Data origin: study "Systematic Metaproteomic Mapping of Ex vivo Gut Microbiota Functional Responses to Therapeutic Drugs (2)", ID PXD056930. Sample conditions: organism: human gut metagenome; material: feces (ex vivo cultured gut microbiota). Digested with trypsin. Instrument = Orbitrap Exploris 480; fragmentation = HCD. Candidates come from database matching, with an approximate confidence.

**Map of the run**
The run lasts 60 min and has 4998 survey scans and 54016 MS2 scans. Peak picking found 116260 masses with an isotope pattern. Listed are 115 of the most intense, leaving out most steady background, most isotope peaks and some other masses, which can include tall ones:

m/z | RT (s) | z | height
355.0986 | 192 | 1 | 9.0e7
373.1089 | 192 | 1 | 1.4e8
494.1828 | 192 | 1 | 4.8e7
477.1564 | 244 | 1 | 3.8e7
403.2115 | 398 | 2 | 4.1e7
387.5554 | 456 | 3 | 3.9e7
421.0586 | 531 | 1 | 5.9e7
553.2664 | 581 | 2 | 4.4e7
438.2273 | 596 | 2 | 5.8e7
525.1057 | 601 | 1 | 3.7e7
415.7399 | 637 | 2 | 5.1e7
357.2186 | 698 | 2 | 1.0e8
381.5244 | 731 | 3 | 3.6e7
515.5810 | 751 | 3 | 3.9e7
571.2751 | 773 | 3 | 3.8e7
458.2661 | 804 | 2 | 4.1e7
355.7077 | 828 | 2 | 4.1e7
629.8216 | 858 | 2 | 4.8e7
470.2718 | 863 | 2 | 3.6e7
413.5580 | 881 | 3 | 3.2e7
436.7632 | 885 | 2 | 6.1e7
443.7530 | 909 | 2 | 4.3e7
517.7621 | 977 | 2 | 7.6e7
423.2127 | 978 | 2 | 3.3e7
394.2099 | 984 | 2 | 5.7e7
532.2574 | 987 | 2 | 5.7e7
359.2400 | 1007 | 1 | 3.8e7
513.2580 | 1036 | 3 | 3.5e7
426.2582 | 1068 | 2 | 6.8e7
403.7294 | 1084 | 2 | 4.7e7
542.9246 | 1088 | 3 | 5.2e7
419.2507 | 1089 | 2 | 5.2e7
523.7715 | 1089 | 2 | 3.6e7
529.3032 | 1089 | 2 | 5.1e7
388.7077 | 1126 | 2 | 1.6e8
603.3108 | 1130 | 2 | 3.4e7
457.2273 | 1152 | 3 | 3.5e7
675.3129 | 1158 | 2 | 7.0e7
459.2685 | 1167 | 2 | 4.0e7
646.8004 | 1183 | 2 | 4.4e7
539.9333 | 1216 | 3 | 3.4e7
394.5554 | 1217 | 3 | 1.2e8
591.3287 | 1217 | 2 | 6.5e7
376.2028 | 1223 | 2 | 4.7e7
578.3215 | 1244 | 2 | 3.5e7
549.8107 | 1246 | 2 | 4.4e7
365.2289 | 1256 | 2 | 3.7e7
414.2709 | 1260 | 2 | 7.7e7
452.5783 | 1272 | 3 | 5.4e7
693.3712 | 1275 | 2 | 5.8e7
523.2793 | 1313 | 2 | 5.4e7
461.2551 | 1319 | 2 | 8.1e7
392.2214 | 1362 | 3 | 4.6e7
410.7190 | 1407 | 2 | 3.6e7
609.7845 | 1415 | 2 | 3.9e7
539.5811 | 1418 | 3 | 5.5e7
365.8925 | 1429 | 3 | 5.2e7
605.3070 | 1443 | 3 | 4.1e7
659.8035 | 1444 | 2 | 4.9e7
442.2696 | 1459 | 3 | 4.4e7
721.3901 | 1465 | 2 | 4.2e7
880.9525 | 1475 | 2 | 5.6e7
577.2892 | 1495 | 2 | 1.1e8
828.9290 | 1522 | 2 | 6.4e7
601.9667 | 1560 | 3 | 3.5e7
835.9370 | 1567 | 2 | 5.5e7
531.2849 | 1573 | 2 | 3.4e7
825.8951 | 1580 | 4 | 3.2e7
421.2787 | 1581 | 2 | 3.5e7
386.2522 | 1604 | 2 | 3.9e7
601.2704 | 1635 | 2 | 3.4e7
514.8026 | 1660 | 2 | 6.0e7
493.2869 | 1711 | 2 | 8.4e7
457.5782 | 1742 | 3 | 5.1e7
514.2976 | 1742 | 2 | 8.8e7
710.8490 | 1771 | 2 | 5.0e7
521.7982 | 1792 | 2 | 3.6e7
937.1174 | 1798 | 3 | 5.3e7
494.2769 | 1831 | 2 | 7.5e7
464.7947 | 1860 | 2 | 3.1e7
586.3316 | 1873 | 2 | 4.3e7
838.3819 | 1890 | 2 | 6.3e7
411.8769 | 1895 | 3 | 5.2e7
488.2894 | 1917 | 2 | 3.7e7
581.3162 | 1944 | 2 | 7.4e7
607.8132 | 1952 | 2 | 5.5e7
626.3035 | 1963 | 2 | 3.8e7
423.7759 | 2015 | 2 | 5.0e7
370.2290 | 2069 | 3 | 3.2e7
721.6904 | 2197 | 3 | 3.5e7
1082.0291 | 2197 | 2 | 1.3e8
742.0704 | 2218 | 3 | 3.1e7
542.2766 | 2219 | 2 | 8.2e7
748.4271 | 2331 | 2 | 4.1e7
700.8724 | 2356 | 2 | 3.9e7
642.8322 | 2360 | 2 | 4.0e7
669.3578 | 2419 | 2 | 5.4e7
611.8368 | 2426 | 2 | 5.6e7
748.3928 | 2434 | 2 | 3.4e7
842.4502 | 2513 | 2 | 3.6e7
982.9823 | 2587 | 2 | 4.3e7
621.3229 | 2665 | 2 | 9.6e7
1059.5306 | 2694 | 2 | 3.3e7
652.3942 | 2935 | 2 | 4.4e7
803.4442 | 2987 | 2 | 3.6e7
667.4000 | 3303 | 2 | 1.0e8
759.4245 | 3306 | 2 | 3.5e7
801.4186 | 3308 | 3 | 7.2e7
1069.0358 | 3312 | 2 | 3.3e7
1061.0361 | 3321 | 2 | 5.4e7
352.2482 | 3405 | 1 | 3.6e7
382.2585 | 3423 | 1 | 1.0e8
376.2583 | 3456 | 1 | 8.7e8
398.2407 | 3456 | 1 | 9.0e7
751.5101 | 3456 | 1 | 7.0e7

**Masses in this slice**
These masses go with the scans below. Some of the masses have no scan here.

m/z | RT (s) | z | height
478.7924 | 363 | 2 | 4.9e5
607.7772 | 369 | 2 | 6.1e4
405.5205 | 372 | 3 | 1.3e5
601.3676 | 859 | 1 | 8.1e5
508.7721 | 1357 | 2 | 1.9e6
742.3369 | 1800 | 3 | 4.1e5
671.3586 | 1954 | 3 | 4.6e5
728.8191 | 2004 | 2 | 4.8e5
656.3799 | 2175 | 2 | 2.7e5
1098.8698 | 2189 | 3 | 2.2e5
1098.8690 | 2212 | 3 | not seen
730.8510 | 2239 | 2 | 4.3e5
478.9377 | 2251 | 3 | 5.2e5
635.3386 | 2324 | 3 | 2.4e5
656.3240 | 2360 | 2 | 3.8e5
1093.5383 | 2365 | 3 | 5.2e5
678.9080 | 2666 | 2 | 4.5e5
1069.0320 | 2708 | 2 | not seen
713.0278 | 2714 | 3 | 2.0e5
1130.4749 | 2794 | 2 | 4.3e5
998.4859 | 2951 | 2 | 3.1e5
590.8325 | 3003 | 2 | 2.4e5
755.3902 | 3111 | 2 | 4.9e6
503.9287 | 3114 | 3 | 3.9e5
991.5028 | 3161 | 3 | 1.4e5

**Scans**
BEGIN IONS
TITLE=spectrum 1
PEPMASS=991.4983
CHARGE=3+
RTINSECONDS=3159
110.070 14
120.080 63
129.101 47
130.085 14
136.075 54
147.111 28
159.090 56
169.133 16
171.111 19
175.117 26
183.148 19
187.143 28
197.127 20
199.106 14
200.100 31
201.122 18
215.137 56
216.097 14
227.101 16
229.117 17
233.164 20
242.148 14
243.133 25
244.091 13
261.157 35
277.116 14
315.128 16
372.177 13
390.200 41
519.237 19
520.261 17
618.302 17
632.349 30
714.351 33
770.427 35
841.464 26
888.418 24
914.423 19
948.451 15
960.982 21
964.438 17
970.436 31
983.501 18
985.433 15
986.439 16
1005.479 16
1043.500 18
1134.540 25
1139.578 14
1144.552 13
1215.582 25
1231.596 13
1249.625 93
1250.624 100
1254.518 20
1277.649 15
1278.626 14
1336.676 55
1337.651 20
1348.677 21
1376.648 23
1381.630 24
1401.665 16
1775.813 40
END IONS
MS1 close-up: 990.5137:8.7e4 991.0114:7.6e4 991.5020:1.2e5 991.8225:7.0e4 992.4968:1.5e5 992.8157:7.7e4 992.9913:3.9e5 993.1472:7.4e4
Peak labels: 147.111 y1 +K, 770.427 y7, 841.464 y8 +A, 200.100 b2 +AQ, 129.101 y1-18, 130.085 y1-17, 120.080 imm F
Peptide call: AQEMDPELAVDGELQFDAAVAPEVAQVK via the M+2 peak (prob. 55%)

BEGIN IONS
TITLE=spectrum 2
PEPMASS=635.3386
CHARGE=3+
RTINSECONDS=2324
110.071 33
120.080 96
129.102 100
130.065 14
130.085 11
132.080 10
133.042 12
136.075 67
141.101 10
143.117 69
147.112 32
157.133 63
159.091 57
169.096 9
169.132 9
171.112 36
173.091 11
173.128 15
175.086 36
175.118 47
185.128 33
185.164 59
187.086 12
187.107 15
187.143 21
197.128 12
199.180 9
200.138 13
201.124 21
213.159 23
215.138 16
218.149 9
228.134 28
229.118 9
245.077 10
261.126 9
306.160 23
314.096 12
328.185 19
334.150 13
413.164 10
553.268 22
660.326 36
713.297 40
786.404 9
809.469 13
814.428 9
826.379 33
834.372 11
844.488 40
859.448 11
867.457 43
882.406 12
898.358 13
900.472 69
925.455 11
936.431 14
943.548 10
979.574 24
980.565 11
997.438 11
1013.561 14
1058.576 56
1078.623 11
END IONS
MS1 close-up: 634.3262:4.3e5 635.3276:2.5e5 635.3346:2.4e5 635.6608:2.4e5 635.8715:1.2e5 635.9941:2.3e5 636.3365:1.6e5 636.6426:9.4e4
Peak labels: 175.118 y1 +R, 553.268 y4 +YTN, 713.297 y5 +C(+57.02), 826.379 y6 +L, 925.455 y7 +V, 867.457 y14^2+, 171.112 b2 +AV, 979.574 b9, 1078.623 b10 +V, 143.117 a2, 133.042 imm C(cam), 136.075 imm Y
Peptide call: AVTLRPNLNVLC(+57.02)YTNR (prob. 75%)

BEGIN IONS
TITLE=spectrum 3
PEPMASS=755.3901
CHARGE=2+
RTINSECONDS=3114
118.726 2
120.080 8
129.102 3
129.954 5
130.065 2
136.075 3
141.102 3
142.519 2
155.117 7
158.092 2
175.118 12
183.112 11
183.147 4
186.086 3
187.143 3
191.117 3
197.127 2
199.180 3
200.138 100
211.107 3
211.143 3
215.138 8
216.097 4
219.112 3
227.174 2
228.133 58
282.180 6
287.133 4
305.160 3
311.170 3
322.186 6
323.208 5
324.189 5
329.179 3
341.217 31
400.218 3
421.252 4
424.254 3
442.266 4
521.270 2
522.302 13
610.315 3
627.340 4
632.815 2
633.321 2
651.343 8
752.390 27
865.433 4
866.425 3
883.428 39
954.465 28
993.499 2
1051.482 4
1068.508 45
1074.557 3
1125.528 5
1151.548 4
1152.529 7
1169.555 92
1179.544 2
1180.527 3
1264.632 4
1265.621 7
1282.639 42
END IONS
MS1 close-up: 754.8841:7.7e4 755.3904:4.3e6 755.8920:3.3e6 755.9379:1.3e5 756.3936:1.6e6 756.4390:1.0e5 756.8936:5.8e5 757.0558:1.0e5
Peak labels: 175.118 y1 +R, 322.186 y2 +F, 421.252 y3 +V, 522.302 y4 +T, 651.343 y5 +E, 752.390 y6 +T, 883.428 y7 +M, 954.465 y8 +A, 1068.508 y9 +N, 1169.555 y10 +T, 1282.639 y11 +L, 228.133 b2 +NL, 341.217 b3 +L, 442.266 b4 +T, 627.340 b6 +NA, 158.092 y1-17, 305.160 y2-17, 1051.482 y9-17, 1151.548 y10-18, 1152.529 y10-17, 1264.632 y11-18, 1265.621 y11-17, 632.815 y11-18^2+, 211.107 b2-17, 323.208 b3-18, 324.189 b3-17, 424.254 b4-18, 610.315 b6-17, 200.138 a2, 186.086 internal NA, 187.143 internal LT-28, 197.127 internal LT-18, 199.180 internal LL-28, 215.138 internal LT, 216.097 internal TN, 227.174 internal LL, 287.133 internal TNA, 311.170 internal LTN-18, 329.179 internal LTN, 400.218 internal LTNA, 120.080 imm F, 633.321 y11-18^2+ iso1
Peptide call: NLLTNAMTETVFR (prob. 99%)

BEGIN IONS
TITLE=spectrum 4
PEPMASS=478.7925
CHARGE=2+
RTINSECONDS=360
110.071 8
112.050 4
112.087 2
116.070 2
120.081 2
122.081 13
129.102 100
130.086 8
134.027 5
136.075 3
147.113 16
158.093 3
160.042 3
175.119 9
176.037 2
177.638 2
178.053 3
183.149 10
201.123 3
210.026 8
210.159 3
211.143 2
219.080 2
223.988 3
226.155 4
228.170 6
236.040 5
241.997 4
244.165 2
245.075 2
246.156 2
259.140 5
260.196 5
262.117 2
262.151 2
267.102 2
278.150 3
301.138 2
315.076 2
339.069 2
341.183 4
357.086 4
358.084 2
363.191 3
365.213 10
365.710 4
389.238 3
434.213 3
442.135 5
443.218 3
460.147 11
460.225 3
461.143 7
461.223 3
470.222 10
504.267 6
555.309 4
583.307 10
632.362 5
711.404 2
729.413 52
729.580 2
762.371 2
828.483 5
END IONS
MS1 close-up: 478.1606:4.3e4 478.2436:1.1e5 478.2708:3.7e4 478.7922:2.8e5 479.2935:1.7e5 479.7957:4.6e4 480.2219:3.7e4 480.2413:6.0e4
Peak labels: 147.113 y1 +K, 260.196 y2 +I, 389.238 y3 +E, 504.267 y4 +D, 632.362 y5 +K, 729.413 y6 +P, 365.213 y6^2+, 828.483 y7 +V, 228.170 b2 +KV, 129.102 y1-18, 130.086 y1-17, 711.404 y6-18, 210.159 b2-18, 211.143 b2-17, 341.183 internal PKD, 470.222 internal PKDE, 583.307 internal PKDEI
Peptide call: KVPKDEIK (prob. 98%)

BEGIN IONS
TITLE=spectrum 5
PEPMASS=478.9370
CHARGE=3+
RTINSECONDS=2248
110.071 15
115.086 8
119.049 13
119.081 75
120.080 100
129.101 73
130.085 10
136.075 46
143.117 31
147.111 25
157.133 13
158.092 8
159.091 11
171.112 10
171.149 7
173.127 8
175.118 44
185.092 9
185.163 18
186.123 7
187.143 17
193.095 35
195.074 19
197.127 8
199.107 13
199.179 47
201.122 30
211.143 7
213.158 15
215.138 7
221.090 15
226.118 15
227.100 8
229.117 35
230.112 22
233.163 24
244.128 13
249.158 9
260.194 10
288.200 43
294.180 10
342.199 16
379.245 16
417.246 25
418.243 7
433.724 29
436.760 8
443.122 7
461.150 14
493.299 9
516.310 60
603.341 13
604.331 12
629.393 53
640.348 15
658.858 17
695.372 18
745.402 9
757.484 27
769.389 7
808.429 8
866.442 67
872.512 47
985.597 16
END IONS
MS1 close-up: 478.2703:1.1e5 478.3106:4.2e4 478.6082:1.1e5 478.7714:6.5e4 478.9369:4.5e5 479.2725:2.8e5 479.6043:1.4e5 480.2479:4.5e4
Peak labels: 175.118 y1 +R, 288.200 y2 +L, 417.246 y3 +E, 516.310 y4 +V, 629.393 y5 +L, 757.484 y6 +K, 379.245 y6^2+, 872.512 y7 +D, 436.760 y7^2+, 985.597 y8 +I, 493.299 y8^2+, 603.341 y10^2+ +GY, 230.112 b2 +TQ, 158.092 y1-17, 658.858 y11-17^2+, 342.199 internal LVE, 136.075 imm Y
Peptide call: TQGYIDKLVELR (prob. 99%)

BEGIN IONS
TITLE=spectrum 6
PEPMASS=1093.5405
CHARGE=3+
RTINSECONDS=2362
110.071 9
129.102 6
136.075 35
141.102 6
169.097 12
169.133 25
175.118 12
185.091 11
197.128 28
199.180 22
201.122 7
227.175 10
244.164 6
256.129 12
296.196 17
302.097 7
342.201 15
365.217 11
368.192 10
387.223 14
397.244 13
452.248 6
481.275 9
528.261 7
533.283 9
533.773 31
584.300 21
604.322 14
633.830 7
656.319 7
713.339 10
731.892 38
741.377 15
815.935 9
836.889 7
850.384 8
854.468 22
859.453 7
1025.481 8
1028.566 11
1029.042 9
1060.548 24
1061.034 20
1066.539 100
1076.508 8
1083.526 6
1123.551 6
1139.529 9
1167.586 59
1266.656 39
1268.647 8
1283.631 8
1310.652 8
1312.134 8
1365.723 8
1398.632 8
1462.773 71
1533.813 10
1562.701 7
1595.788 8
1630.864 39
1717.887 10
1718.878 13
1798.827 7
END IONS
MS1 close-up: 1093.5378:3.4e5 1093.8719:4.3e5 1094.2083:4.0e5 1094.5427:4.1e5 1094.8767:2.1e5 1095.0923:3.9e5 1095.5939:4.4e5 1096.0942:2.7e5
Peak labels: 175.118 y1 +R, 533.283 y4 +QVM, 604.322 y5 +A, 741.377 y6 +H, 854.468 y7 +I, 1066.539 y9 +PD, 533.773 y9^2+, 1167.586 y10 +T, 584.300 y10^2+, 1266.656 y11 +V, 633.830 y11^2+, 1365.723 y12 +V, 1462.773 y13 +P, 731.892 y13^2+, 1533.813 y14 +A, 1630.864 y15 +P, 815.935 y15^2+, 1717.887 y16 +S, 859.453 y16^2+, 1283.631 y25^2+, 1312.134 y26^2+ +G, 227.175 b2 +LL, 342.201 b3 +D, 528.261 b5 +AD, 656.319 b6 +Q, 713.339 b7 +G, 1025.481 b10 +PNT, 1139.529 b12 +GG, 1398.632 b15 +MGA, 199.180 a2, 141.102 internal PA-28, 169.097 internal PA, 169.133 internal PV-28, 185.091 internal SP, 197.128 internal PV, 201.122 internal VT, 256.129 internal SPA, 296.196 internal PVV, 302.097 internal DAD, 365.217 internal PAPV, 397.244 internal PVVT, 110.071 imm H, 136.075 imm Y, 1718.878 y16 iso1
Peptide call: LLDADQGPNTGGMGAYSPAPVVTPDIHAQVMR (prob. 99%)

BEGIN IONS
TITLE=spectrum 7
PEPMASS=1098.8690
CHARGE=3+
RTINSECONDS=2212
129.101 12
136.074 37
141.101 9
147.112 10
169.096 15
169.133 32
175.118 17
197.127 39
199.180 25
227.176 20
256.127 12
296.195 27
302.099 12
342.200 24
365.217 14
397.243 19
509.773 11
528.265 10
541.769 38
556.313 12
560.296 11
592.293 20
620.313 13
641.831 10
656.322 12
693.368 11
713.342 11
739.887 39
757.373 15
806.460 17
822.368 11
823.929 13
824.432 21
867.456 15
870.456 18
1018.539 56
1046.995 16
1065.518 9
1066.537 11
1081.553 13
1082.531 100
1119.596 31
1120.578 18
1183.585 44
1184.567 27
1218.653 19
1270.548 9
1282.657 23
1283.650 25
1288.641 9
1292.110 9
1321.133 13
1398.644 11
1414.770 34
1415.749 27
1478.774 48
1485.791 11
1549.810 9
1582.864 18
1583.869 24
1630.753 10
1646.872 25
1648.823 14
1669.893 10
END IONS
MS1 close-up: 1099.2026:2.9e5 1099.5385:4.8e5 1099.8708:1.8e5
Relative to scan 6, the neutral mass is about 15.99 Da heavier. Shared peaks include that scan's b2, b3, b5, b6, b7, b15 and y1. Shifted by that mass, divided by the ion's charge: scan 6's y5 to 620.313, y6 to 757.373, y7 to 870.456, y9^2+ to 541.769, y10 to 1183.585.
Peak labels: 175.118 y1 +R, 620.313 y5, 757.373 y6 +H, 870.456 y7 +I, 541.769 y9^2+ +PD, 1183.585 y10 +T, 592.293 y10^2+, 1282.657 y11 +V, 641.831 y11^2+, 1478.774 y13 +PV, 739.887 y13^2+, 1549.810 y14 +A, 1646.872 y15 +P, 823.929 y15^2+, 867.456 y16^2+ +S, 227.176 b2 +LL, 342.200 b3 +D, 528.265 b5 +AD, 656.322 b6 +Q, 713.342 b7 +G, 1082.531 b11, 1270.548 b13 +GM, 1398.644 b15 +GA, 806.460 y7-64, 1018.539 y9-64, 1065.518 y9-17, 509.773 y9-64^2+, 560.296 y10-64^2+, 1218.653 y11-64, 1414.770 y13-64, 1582.864 y15-64, 1669.893 y16-64, 199.180 a2, 141.101 internal PA-28, 169.096 internal PA, 169.133 internal PV-28, 197.127 internal PV, 256.127 internal SPA, 296.195 internal PVV, 302.099 internal DAD, 365.217 internal PAPV, 397.243 internal PVVT, 136.074 imm Y, 824.432 y15^2+ iso1, 1283.650 y11 iso1, 1583.869 y15-64 iso1
Peptide call: LLDADQGPNTGGMGAYSPAPVVTPDIHAQVM(+15.99)R (prob. 99%)

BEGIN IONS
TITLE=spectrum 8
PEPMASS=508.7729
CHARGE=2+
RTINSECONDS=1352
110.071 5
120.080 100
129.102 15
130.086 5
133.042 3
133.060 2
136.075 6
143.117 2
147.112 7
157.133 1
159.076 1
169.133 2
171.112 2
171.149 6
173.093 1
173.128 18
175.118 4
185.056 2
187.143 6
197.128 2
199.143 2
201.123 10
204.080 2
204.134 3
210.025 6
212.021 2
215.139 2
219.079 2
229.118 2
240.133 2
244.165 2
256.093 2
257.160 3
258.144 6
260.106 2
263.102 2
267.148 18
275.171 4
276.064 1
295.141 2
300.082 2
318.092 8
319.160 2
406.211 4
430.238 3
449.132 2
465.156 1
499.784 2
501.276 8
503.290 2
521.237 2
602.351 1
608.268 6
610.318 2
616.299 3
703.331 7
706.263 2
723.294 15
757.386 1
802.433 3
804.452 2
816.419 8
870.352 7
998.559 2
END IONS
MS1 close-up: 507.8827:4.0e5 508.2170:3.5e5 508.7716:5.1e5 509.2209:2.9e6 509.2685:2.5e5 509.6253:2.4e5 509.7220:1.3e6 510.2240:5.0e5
Peak labels: 175.118 y1 +R, 430.238 y4 +PTG, 501.276 y5 +A, 616.299 y6 +D, 703.331 y7 +S, 816.419 y8 +L, 201.123 b2 +SI, 173.128 a2
Peptide call: SILSDAPTGR (prob. 90%)

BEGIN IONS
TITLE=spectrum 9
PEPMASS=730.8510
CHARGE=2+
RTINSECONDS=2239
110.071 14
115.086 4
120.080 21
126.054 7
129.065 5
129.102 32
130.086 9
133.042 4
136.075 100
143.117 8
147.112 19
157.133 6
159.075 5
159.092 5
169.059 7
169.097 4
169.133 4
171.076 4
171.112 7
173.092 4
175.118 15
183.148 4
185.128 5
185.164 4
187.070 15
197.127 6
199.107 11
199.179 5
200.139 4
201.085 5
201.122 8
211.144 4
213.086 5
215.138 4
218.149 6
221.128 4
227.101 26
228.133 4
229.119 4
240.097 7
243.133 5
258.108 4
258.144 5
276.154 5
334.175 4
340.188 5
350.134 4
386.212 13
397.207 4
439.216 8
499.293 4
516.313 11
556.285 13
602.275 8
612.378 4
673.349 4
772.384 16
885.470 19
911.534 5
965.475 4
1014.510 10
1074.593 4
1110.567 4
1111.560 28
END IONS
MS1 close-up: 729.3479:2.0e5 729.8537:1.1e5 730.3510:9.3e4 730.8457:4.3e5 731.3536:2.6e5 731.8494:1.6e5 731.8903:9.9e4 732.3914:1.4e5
Peak labels: 147.112 y1 +K, 276.154 y2 +E, 439.216 y3 +Y, 602.275 y4 +Y, 772.384 y6 +GL, 885.470 y7 +I, 1014.510 y8 +E, 1111.560 y9 +P, 556.285 y9^2+, 187.070 b2 +EG, 350.134 b3 +Y, 129.102 y1-18, 130.086 y1-17, 258.144 y2-18, 169.059 b2-18, 159.075 a2, 143.117 internal IG-28, 171.112 internal IG, 199.107 internal PE-28, 215.138 internal EI-28, 227.101 internal PE, 243.133 internal EI, 334.175 internal GLY, 340.188 internal PEI, 397.207 internal PEIG, 673.349 internal PEIGLY, 136.075 imm Y
Peptide call: EGYPEIGLYYEK (prob. 99%)

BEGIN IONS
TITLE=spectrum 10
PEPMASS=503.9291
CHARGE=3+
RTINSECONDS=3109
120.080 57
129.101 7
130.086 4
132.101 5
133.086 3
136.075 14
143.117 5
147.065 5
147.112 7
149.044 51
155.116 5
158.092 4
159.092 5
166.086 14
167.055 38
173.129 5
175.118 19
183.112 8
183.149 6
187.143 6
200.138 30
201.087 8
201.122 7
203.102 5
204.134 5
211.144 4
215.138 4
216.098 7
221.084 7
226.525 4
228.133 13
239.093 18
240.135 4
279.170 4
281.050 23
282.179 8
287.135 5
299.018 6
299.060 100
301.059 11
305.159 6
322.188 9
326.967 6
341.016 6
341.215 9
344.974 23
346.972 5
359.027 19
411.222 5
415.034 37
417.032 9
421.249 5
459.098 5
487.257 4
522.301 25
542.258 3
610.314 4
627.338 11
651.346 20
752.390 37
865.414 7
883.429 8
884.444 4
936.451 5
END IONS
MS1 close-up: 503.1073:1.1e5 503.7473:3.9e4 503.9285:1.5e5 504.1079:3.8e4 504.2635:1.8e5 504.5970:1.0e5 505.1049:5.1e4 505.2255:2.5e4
The same neutral mass as scan 3, in a different charge state and at about the same time. The peaks in common include that scan's b6, y1, y2, y3, y4, y5, y6 and y7.
Peak labels: 175.118 y1 +R, 322.188 y2 +F, 421.249 y3 +V, 522.301 y4 +T, 651.346 y5 +E, 752.390 y6 +T, 883.429 y7 +M, 228.133 b2 +NL, 341.215 b3 +L, 627.338 b6 +TNA, 158.092 y1-17, 305.159 y2-17, 865.414 y7-18, 936.451 y8-18, 610.314 b6-17, 200.138 a2, 287.135 internal TNA, 120.080 imm F
Peptide call: NLLTNAMTETVFR (prob. 99%)

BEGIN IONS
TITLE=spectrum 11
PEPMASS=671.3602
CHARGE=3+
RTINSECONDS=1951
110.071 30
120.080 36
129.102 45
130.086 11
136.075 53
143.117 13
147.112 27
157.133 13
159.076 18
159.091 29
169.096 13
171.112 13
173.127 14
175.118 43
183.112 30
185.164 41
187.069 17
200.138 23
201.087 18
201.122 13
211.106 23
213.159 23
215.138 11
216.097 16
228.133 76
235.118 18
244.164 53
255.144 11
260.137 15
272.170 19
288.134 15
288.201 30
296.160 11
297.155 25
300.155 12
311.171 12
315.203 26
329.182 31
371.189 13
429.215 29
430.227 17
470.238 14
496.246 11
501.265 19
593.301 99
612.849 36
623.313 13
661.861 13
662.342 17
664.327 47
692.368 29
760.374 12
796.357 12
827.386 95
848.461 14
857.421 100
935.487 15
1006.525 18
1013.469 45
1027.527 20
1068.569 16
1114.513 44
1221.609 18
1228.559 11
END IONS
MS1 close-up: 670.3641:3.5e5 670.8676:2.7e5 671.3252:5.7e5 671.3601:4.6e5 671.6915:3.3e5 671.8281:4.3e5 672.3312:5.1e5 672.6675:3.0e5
Peak labels: 175.118 y1 +R, 496.246 y4 +SSF, 593.301 y5 +P, 297.155 y5^2+, 692.368 y6 +V, 848.461 y8 +GV, 935.487 y9 +S, 213.159 b2 +VL, 1006.525 b10, 1221.609 b13 +ASG, 185.164 a2, 216.097 internal ASG, 371.189 internal VPSS, 110.071 imm H, 120.080 imm F
Peptide call: VLNTPSHSGLASGVVPSSFR (prob. 90%)
Probable second peptide in the scan: LNTWYYADAPK, charge 2, m/z 671.32; its peaks: 147.112 y1, 228.133 b2, 244.164 y2, 315.203 y3, 329.182 b3, 430.227 y4, 501.265 y5, 664.327 y6, 827.386 y7, 1013.469 y8, 1114.513 y9, 1228.559 y10

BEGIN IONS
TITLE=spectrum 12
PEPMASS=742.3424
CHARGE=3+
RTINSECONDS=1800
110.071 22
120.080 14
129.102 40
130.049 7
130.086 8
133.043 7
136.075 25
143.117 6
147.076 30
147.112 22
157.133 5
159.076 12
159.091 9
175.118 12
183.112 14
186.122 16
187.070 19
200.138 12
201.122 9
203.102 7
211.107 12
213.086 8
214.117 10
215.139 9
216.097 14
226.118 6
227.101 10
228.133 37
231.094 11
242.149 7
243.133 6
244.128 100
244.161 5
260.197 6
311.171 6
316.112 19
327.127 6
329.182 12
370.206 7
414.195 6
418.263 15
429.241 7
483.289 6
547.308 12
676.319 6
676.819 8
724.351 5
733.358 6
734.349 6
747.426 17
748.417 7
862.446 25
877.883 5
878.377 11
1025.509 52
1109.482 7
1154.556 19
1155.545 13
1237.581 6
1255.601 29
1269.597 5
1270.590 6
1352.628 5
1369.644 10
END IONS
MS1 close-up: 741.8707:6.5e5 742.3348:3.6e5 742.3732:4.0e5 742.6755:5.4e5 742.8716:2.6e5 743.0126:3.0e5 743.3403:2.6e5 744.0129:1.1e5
Peak labels: 147.076 y1 +Q, 244.128 y2 +P, 187.070 b2 +DA, 316.112 b3 +E, 1109.482 b10, 877.883 b16^2+, 130.049 y1-17, 226.118 y2-18, 227.101 y2-17, 159.076 a2, 414.195 internal GELN, 110.071 imm H, 159.091 imm W, 878.377 b16^2+ iso1
Peptide call: DAEVDDKAQHWVSSGELNPQ (prob. 90%)

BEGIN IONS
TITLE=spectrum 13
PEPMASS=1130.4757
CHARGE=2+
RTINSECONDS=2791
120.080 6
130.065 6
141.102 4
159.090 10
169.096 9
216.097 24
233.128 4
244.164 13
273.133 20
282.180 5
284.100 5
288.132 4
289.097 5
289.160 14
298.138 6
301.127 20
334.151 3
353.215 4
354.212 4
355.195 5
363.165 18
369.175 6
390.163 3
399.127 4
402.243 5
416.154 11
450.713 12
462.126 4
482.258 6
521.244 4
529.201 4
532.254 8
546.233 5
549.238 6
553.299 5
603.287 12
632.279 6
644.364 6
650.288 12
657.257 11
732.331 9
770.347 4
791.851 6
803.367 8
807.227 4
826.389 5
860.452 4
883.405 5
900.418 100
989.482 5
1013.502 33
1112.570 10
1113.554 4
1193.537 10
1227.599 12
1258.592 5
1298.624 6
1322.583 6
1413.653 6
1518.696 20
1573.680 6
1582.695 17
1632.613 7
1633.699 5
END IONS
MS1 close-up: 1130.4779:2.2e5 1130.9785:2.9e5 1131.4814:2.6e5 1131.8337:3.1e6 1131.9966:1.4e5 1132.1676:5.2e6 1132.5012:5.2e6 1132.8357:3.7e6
Peak labels: 289.160 y3 +GGR, 402.243 y4 +I, 644.364 y6 +EL, 989.482 y9 +ETD, 1193.537 y11 +GM(+15.99), 1322.583 y12 +E, 1582.695 y14 +PY, 791.851 y14^2+, 301.127 b2 +NW, 416.154 b3 +D, 1518.696 y14-64, 284.100 b2-17, 399.127 b3-17, 273.133 a2, 390.163 internal PYE, 120.080 imm F, 159.090 imm W
Peptide call: NWDFDPYEGM(+15.99)ETDELIGGR (prob. 99%)

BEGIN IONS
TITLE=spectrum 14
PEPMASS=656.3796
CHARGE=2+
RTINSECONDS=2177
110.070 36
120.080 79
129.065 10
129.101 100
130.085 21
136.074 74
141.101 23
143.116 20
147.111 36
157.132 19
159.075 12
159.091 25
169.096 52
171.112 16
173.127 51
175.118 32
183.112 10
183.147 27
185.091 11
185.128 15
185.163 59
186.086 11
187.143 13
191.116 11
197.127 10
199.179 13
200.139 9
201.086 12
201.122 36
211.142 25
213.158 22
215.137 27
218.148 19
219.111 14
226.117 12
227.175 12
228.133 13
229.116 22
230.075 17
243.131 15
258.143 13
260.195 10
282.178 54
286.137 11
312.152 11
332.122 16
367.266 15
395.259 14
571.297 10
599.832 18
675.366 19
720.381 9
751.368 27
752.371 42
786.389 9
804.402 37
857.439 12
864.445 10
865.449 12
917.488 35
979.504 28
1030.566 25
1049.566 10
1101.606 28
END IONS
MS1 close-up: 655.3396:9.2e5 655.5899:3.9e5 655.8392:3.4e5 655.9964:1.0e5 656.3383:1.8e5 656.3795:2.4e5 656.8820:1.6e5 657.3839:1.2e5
Peak labels: 147.111 y1 +K, 218.148 y2 +A, 675.366 y7, 804.402 y8 +E, 917.488 y9 +I, 1030.566 y10 +L, 1101.606 y11 +A, 599.832 y12^2+ +P, 211.142 b2 +IP, 282.178 b3 +A, 395.259 b4 +L, 129.101 y1-18, 130.085 y1-17, 200.139 y2-18, 201.122 y2-17, 786.389 y8-18, 183.147 a2, 367.266 a4
Peptide call: IPALIESGALEAK (prob. 99%)

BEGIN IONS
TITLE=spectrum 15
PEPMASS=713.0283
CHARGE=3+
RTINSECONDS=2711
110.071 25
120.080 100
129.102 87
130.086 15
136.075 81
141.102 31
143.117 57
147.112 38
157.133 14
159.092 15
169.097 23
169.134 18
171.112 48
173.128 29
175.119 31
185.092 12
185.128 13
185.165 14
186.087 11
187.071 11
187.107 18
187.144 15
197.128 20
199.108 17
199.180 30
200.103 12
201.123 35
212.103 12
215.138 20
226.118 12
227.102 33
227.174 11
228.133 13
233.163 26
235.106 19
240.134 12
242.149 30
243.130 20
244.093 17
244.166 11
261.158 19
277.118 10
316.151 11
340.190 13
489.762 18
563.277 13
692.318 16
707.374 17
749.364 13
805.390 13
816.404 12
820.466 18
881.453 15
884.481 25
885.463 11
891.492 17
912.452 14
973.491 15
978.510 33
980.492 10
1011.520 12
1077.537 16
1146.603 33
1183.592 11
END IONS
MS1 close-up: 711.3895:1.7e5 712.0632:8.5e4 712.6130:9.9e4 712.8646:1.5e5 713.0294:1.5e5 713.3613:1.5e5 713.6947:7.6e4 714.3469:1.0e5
Peak labels: 147.112 y1 +K, 881.453 y7, 978.510 y8 +P, 489.762 y8^2+, 1146.603 y10 +PA, 171.112 b2 +AV, 129.102 y1-18, 130.086 y1-17, 143.117 a2, 244.166 a3, 120.080 imm F, 136.075 imm Y
Peptide call: AVTTEFENVPAPSLEYLEK (prob. 90%)

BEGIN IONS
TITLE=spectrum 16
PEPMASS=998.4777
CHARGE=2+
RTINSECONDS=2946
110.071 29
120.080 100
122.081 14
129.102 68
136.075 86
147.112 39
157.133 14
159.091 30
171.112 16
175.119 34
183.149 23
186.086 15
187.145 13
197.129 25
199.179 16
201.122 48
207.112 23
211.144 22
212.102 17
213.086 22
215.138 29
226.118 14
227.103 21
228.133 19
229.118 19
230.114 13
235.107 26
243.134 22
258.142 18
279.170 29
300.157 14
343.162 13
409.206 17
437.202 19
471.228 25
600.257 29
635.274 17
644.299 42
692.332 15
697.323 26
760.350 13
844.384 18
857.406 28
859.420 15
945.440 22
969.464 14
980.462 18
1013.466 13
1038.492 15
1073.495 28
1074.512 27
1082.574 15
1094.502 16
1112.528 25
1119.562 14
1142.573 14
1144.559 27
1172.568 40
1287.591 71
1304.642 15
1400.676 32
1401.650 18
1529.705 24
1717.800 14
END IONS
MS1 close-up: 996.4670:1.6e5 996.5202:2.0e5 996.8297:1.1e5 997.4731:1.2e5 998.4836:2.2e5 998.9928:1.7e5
Peak labels: 279.170 y2 +FL, 471.228 b4, 697.323 b6 +PE, 844.384 b7 +F, 945.440 b8 +T, 1073.495 b9 +Q, 1172.568 b10 +V, 1287.591 b11 +D, 644.299 b11^2+, 1400.676 b12 +I, 1529.705 b13 +E, 1717.800 b15 +TS, 692.332 b12-17^2+, 343.162 internal QVD, 120.080 imm F
Peptide call: ADRQPEFTQVDIETSFL (prob. 90%)

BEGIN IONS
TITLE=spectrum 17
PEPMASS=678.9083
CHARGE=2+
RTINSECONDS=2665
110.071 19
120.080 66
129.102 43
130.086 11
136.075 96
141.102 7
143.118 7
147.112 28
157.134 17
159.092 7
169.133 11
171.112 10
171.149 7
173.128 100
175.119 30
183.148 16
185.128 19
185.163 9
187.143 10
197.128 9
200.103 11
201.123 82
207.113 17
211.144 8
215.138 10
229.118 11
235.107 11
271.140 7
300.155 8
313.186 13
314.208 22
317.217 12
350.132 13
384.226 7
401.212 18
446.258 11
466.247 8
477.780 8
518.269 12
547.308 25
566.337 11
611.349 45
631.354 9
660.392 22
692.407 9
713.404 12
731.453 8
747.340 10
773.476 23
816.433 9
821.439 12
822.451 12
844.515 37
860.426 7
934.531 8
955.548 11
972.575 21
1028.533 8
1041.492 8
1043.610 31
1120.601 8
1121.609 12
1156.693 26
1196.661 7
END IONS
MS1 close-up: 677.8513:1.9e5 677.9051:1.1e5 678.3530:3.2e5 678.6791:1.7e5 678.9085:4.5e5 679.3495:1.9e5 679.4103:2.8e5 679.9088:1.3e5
Peak labels: 147.112 y1 +K, 317.217 y3 +GL, 446.258 y4 +E, 547.308 y5 +T, 660.392 y6 +I, 773.476 y7 +I, 844.515 y8 +A, 972.575 y9 +Q, 1043.610 y10 +A, 1156.693 y11 +L, 201.123 b2 +TV, 314.208 b3 +L, 129.102 y1-18, 130.086 y1-17, 955.548 y9-17, 477.780 y9-18^2+, 173.128 a2, 271.140 internal AQA, 300.155 internal EGL, 313.186 internal LAQ, 384.226 internal LAQA
Peptide call: TVLAQAIITEGLK (prob. 99%)

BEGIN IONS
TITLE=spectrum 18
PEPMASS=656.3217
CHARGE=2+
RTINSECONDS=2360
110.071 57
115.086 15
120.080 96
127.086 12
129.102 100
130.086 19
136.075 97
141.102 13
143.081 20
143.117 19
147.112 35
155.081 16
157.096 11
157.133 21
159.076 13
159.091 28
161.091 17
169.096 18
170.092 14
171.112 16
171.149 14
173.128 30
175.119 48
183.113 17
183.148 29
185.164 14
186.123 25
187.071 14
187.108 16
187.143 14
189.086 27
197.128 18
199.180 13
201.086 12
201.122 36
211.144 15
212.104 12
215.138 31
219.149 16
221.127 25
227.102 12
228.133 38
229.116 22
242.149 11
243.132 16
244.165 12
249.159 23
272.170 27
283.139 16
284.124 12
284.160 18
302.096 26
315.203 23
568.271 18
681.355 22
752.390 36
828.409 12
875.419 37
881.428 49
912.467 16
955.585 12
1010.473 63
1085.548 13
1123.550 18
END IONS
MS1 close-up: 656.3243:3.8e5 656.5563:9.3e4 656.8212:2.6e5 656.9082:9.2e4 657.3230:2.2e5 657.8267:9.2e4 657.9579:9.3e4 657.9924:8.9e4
Peak labels: 175.119 y1 +R, 568.271 y4 +ETY, 681.355 y5 +I, 752.390 y6 +A, 881.428 y7 +E, 1010.473 y8 +E, 1123.550 y9 +I, 189.086 b2 +TS, 284.160 b3-18, 161.091 a2, 136.075 imm Y
Peptide call: TSIEEAIETYR (prob. 99%)

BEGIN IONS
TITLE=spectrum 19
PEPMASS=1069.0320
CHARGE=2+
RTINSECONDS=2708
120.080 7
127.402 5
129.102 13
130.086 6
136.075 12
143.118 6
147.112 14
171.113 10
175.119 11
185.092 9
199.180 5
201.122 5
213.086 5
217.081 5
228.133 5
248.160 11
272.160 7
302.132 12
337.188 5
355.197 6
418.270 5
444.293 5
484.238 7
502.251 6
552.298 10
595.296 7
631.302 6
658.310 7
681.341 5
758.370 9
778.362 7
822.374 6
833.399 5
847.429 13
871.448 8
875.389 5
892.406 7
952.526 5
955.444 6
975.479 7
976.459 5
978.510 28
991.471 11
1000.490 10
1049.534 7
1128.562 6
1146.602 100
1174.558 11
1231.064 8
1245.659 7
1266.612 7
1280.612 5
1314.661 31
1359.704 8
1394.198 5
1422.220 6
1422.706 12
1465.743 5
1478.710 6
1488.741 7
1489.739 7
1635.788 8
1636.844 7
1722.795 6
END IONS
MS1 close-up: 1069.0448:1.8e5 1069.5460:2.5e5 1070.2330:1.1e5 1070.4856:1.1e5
Same neutral mass as scan 15, in a different charge state and at about the same time. Recurring here: that scan's b2, y1, y8 and y10.
Peak labels: 147.112 y1 +K, 552.298 y4 +YLE, 681.341 y5 +E, 978.510 y8 +PSL, 1049.534 y9 +A, 1146.602 y10 +P, 1245.659 y11 +V, 1359.704 y12 +N, 1488.741 y13 +E, 171.113 b2 +AV, 272.160 b3 +T, 502.251 b5 +TE, 778.362 b7 +FE, 892.406 b8 +N, 991.471 b9 +V, 129.102 y1-18, 130.086 y1-17, 975.479 y17-17^2+, 355.197 b4-18, 484.238 b5-18, 631.302 b6-18, 875.389 b8-17, 143.118 a2, 185.092 internal PS, 201.122 internal VT, 120.080 imm F, 136.075 imm Y, 1489.739 y13 iso1
Peptide call: AVTTEFENVPAPSLEYLEK (prob. 90%)

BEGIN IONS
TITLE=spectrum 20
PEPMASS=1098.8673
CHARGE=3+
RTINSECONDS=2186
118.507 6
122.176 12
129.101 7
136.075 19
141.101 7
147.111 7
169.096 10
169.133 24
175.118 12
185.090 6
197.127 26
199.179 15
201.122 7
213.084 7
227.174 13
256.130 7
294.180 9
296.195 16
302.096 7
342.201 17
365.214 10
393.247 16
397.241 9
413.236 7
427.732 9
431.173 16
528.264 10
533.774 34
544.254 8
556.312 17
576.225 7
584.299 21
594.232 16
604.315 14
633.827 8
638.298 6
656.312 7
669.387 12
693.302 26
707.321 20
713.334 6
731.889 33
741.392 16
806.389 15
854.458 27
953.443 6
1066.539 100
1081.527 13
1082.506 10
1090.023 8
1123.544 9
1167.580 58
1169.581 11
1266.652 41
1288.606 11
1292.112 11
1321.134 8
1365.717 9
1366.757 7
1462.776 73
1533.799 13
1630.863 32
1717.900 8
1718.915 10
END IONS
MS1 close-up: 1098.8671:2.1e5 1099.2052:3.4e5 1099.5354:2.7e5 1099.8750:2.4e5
The same precursor as scan 7 and at about the same time. A modification may sit on another residue here, which would move the fragments between the two sites. Recurring here: scan 7's b2, b3, b5, b6, b7 and y1.
Peak labels: 175.118 y1 +R, 604.315 y5, 854.458 y7 +IH, 427.732 y7^2+, 1066.539 y9 +PD, 533.774 y9^2+, 1167.580 y10 +T, 584.299 y10^2+, 1266.652 y11 +V, 633.827 y11^2+, 1365.717 y12 +V, 1462.776 y13 +P, 731.889 y13^2+, 1533.799 y14 +A, 1630.863 y15 +P, 1717.900 y16 +S, 227.174 b2 +LL, 342.201 b3 +D, 413.236 b4 +A, 528.264 b5 +D, 656.312 b6 +Q, 713.334 b7 +G, 1082.506 b11, 638.298 b6-18, 199.179 a2, 141.101 internal PA-28, 169.096 internal PA, 169.133 internal PV-28, 185.090 internal SP, 197.127 internal PV, 201.122 internal VT, 213.084 internal PD, 256.130 internal SPA, 296.195 internal PVV, 302.096 internal DAD, 365.214 internal PAPV, 397.241 internal PVVT, 136.075 imm Y, 1718.915 y16 iso1
Peptide call: LLDADQGPNTGGM(+15.99)GAYSPAPVVTPDIHAQVMR (prob. 99%)

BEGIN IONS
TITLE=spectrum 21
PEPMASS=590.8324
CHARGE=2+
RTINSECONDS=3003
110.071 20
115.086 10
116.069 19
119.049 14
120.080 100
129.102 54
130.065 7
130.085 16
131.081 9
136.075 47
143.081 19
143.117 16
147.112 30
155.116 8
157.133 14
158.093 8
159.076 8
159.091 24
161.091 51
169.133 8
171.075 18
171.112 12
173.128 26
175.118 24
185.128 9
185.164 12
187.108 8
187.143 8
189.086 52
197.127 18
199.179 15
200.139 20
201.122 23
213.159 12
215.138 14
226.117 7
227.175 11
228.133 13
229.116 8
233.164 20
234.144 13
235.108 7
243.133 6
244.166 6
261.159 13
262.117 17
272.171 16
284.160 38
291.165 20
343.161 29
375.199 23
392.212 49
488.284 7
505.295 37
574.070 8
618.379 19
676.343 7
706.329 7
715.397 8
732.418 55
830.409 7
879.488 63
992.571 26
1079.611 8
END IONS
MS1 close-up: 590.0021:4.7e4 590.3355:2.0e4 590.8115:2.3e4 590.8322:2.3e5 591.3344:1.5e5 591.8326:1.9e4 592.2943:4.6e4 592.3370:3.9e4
Peak labels: 147.112 y1 +K, 234.144 y2 +S, 291.165 y3 +G, 392.212 y4 +T, 505.295 y5 +L, 618.379 y6 +I, 732.418 y7 +N, 879.488 y8 +F, 992.571 y9 +L, 1079.611 y10 +S, 189.086 b2 +TS, 129.102 y1-18, 130.085 y1-17, 715.397 y7-17, 171.075 b2-18, 284.160 b3-18, 161.091 a2, 131.081 internal TG-28, 159.076 internal TG, 173.128 internal SL-28, 187.143 internal LT-28, 197.127 internal LT-18, 199.179 internal IL-28, 200.139 internal NI-28, 201.122 internal SL, 215.138 internal LT, 227.175 internal IL, 228.133 internal NI, 233.164 internal LF-28, 261.159 internal LF, 262.117 internal FN, 375.199 internal LFN, 488.284 internal LFNI, 120.080 imm F
Peptide call: TSLFNILTGSK (prob. 99%)

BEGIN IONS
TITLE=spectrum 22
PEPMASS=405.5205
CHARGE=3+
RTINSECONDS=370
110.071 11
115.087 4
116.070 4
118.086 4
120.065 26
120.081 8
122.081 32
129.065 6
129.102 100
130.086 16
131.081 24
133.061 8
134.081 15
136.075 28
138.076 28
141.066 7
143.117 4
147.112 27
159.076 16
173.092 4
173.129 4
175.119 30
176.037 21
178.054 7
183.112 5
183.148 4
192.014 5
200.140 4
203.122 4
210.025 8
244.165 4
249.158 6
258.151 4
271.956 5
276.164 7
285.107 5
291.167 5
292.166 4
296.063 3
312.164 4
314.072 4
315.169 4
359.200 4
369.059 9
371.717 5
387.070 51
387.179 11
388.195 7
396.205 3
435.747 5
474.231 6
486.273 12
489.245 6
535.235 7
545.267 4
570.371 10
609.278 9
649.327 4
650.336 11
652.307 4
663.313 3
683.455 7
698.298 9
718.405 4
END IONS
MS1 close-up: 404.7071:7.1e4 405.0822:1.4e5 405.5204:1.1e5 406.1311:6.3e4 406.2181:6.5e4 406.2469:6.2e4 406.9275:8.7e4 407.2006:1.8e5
Peak labels: 175.119 y1 +R, 276.164 y2 +T, 609.278 y5 +ADM(+15.99), 200.140 b2 +AK, 315.169 b3 +D, 258.151 y2-18, 474.231 y4-64, 545.267 y5-64, 183.112 b2-17, 136.075 imm Y
Peptide call: AKDYQADM(+15.99)TR (prob. 90%)

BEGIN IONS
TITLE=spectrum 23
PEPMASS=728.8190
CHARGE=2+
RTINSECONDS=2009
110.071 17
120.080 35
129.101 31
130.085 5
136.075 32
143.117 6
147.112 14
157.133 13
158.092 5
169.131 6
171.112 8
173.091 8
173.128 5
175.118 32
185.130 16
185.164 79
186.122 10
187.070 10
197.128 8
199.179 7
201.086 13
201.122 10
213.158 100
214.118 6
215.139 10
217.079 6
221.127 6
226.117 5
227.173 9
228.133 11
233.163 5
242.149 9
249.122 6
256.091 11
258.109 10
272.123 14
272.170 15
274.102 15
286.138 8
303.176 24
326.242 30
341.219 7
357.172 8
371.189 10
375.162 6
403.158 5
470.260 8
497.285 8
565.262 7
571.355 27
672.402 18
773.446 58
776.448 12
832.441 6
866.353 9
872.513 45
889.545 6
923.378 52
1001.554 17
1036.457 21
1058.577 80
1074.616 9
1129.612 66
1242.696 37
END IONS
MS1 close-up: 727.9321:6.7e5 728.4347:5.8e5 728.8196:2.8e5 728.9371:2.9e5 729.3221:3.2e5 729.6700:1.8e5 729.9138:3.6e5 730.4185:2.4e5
Peak labels: 175.118 y1 +R, 303.176 y2 +Q, 565.262 y4 +FD, 866.353 y7 +GED, 923.378 y8 +G, 1036.457 y9 +L, 274.102 b3 +GDT, 158.092 y1-17, 256.091 b3-18, 403.158 b4-18, 120.080 imm F
Peptide call: GDTFLGGEDFDQR (prob. 99%)

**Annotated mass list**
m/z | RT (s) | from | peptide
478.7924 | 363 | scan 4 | KVPKDEIK
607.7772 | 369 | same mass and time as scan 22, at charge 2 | AKDYQADM(+15.99)TR
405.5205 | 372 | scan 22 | AKDYQADM(+15.99)TR
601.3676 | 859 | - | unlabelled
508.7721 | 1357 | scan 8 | SILSDAPTGR
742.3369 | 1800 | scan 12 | DAEVDDKAQHWVSSGELNPQ
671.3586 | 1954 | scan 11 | VLNTPSHSGLASGVVPSSFR
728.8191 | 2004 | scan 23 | GDTFLGGEDFDQR
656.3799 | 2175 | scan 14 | IPALIESGALEAK
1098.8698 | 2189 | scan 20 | LLDADQGPNTGGM(+15.99)GAYSPAPVVTPDIHAQVMR
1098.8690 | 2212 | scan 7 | LLDADQGPNTGGMGAYSPAPVVTPDIHAQVM(+15.99)R
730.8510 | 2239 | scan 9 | EGYPEIGLYYEK
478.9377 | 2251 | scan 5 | TQGYIDKLVELR
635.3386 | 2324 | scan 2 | AVTLRPNLNVLC(+57.02)YTNR (uncertain)
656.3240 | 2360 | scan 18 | TSIEEAIETYR
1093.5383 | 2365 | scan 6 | LLDADQGPNTGGMGAYSPAPVVTPDIHAQVMR
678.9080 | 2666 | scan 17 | TVLAQAIITEGLK
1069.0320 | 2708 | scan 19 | AVTTEFENVPAPSLEYLEK
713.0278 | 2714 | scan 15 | AVTTEFENVPAPSLEYLEK
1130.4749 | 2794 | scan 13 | NWDFDPYEGM(+15.99)ETDELIGGR
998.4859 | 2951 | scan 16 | ADRQPEFTQVDIETSFL
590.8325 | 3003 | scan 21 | TSLFNILTGSK
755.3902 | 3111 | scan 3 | NLLTNAMTETVFR
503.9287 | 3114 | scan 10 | NLLTNAMTETVFR
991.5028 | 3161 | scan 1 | AQEMDPELAVDGELQFDAAVAPEVAQVK via the M+2 peak (uncertain)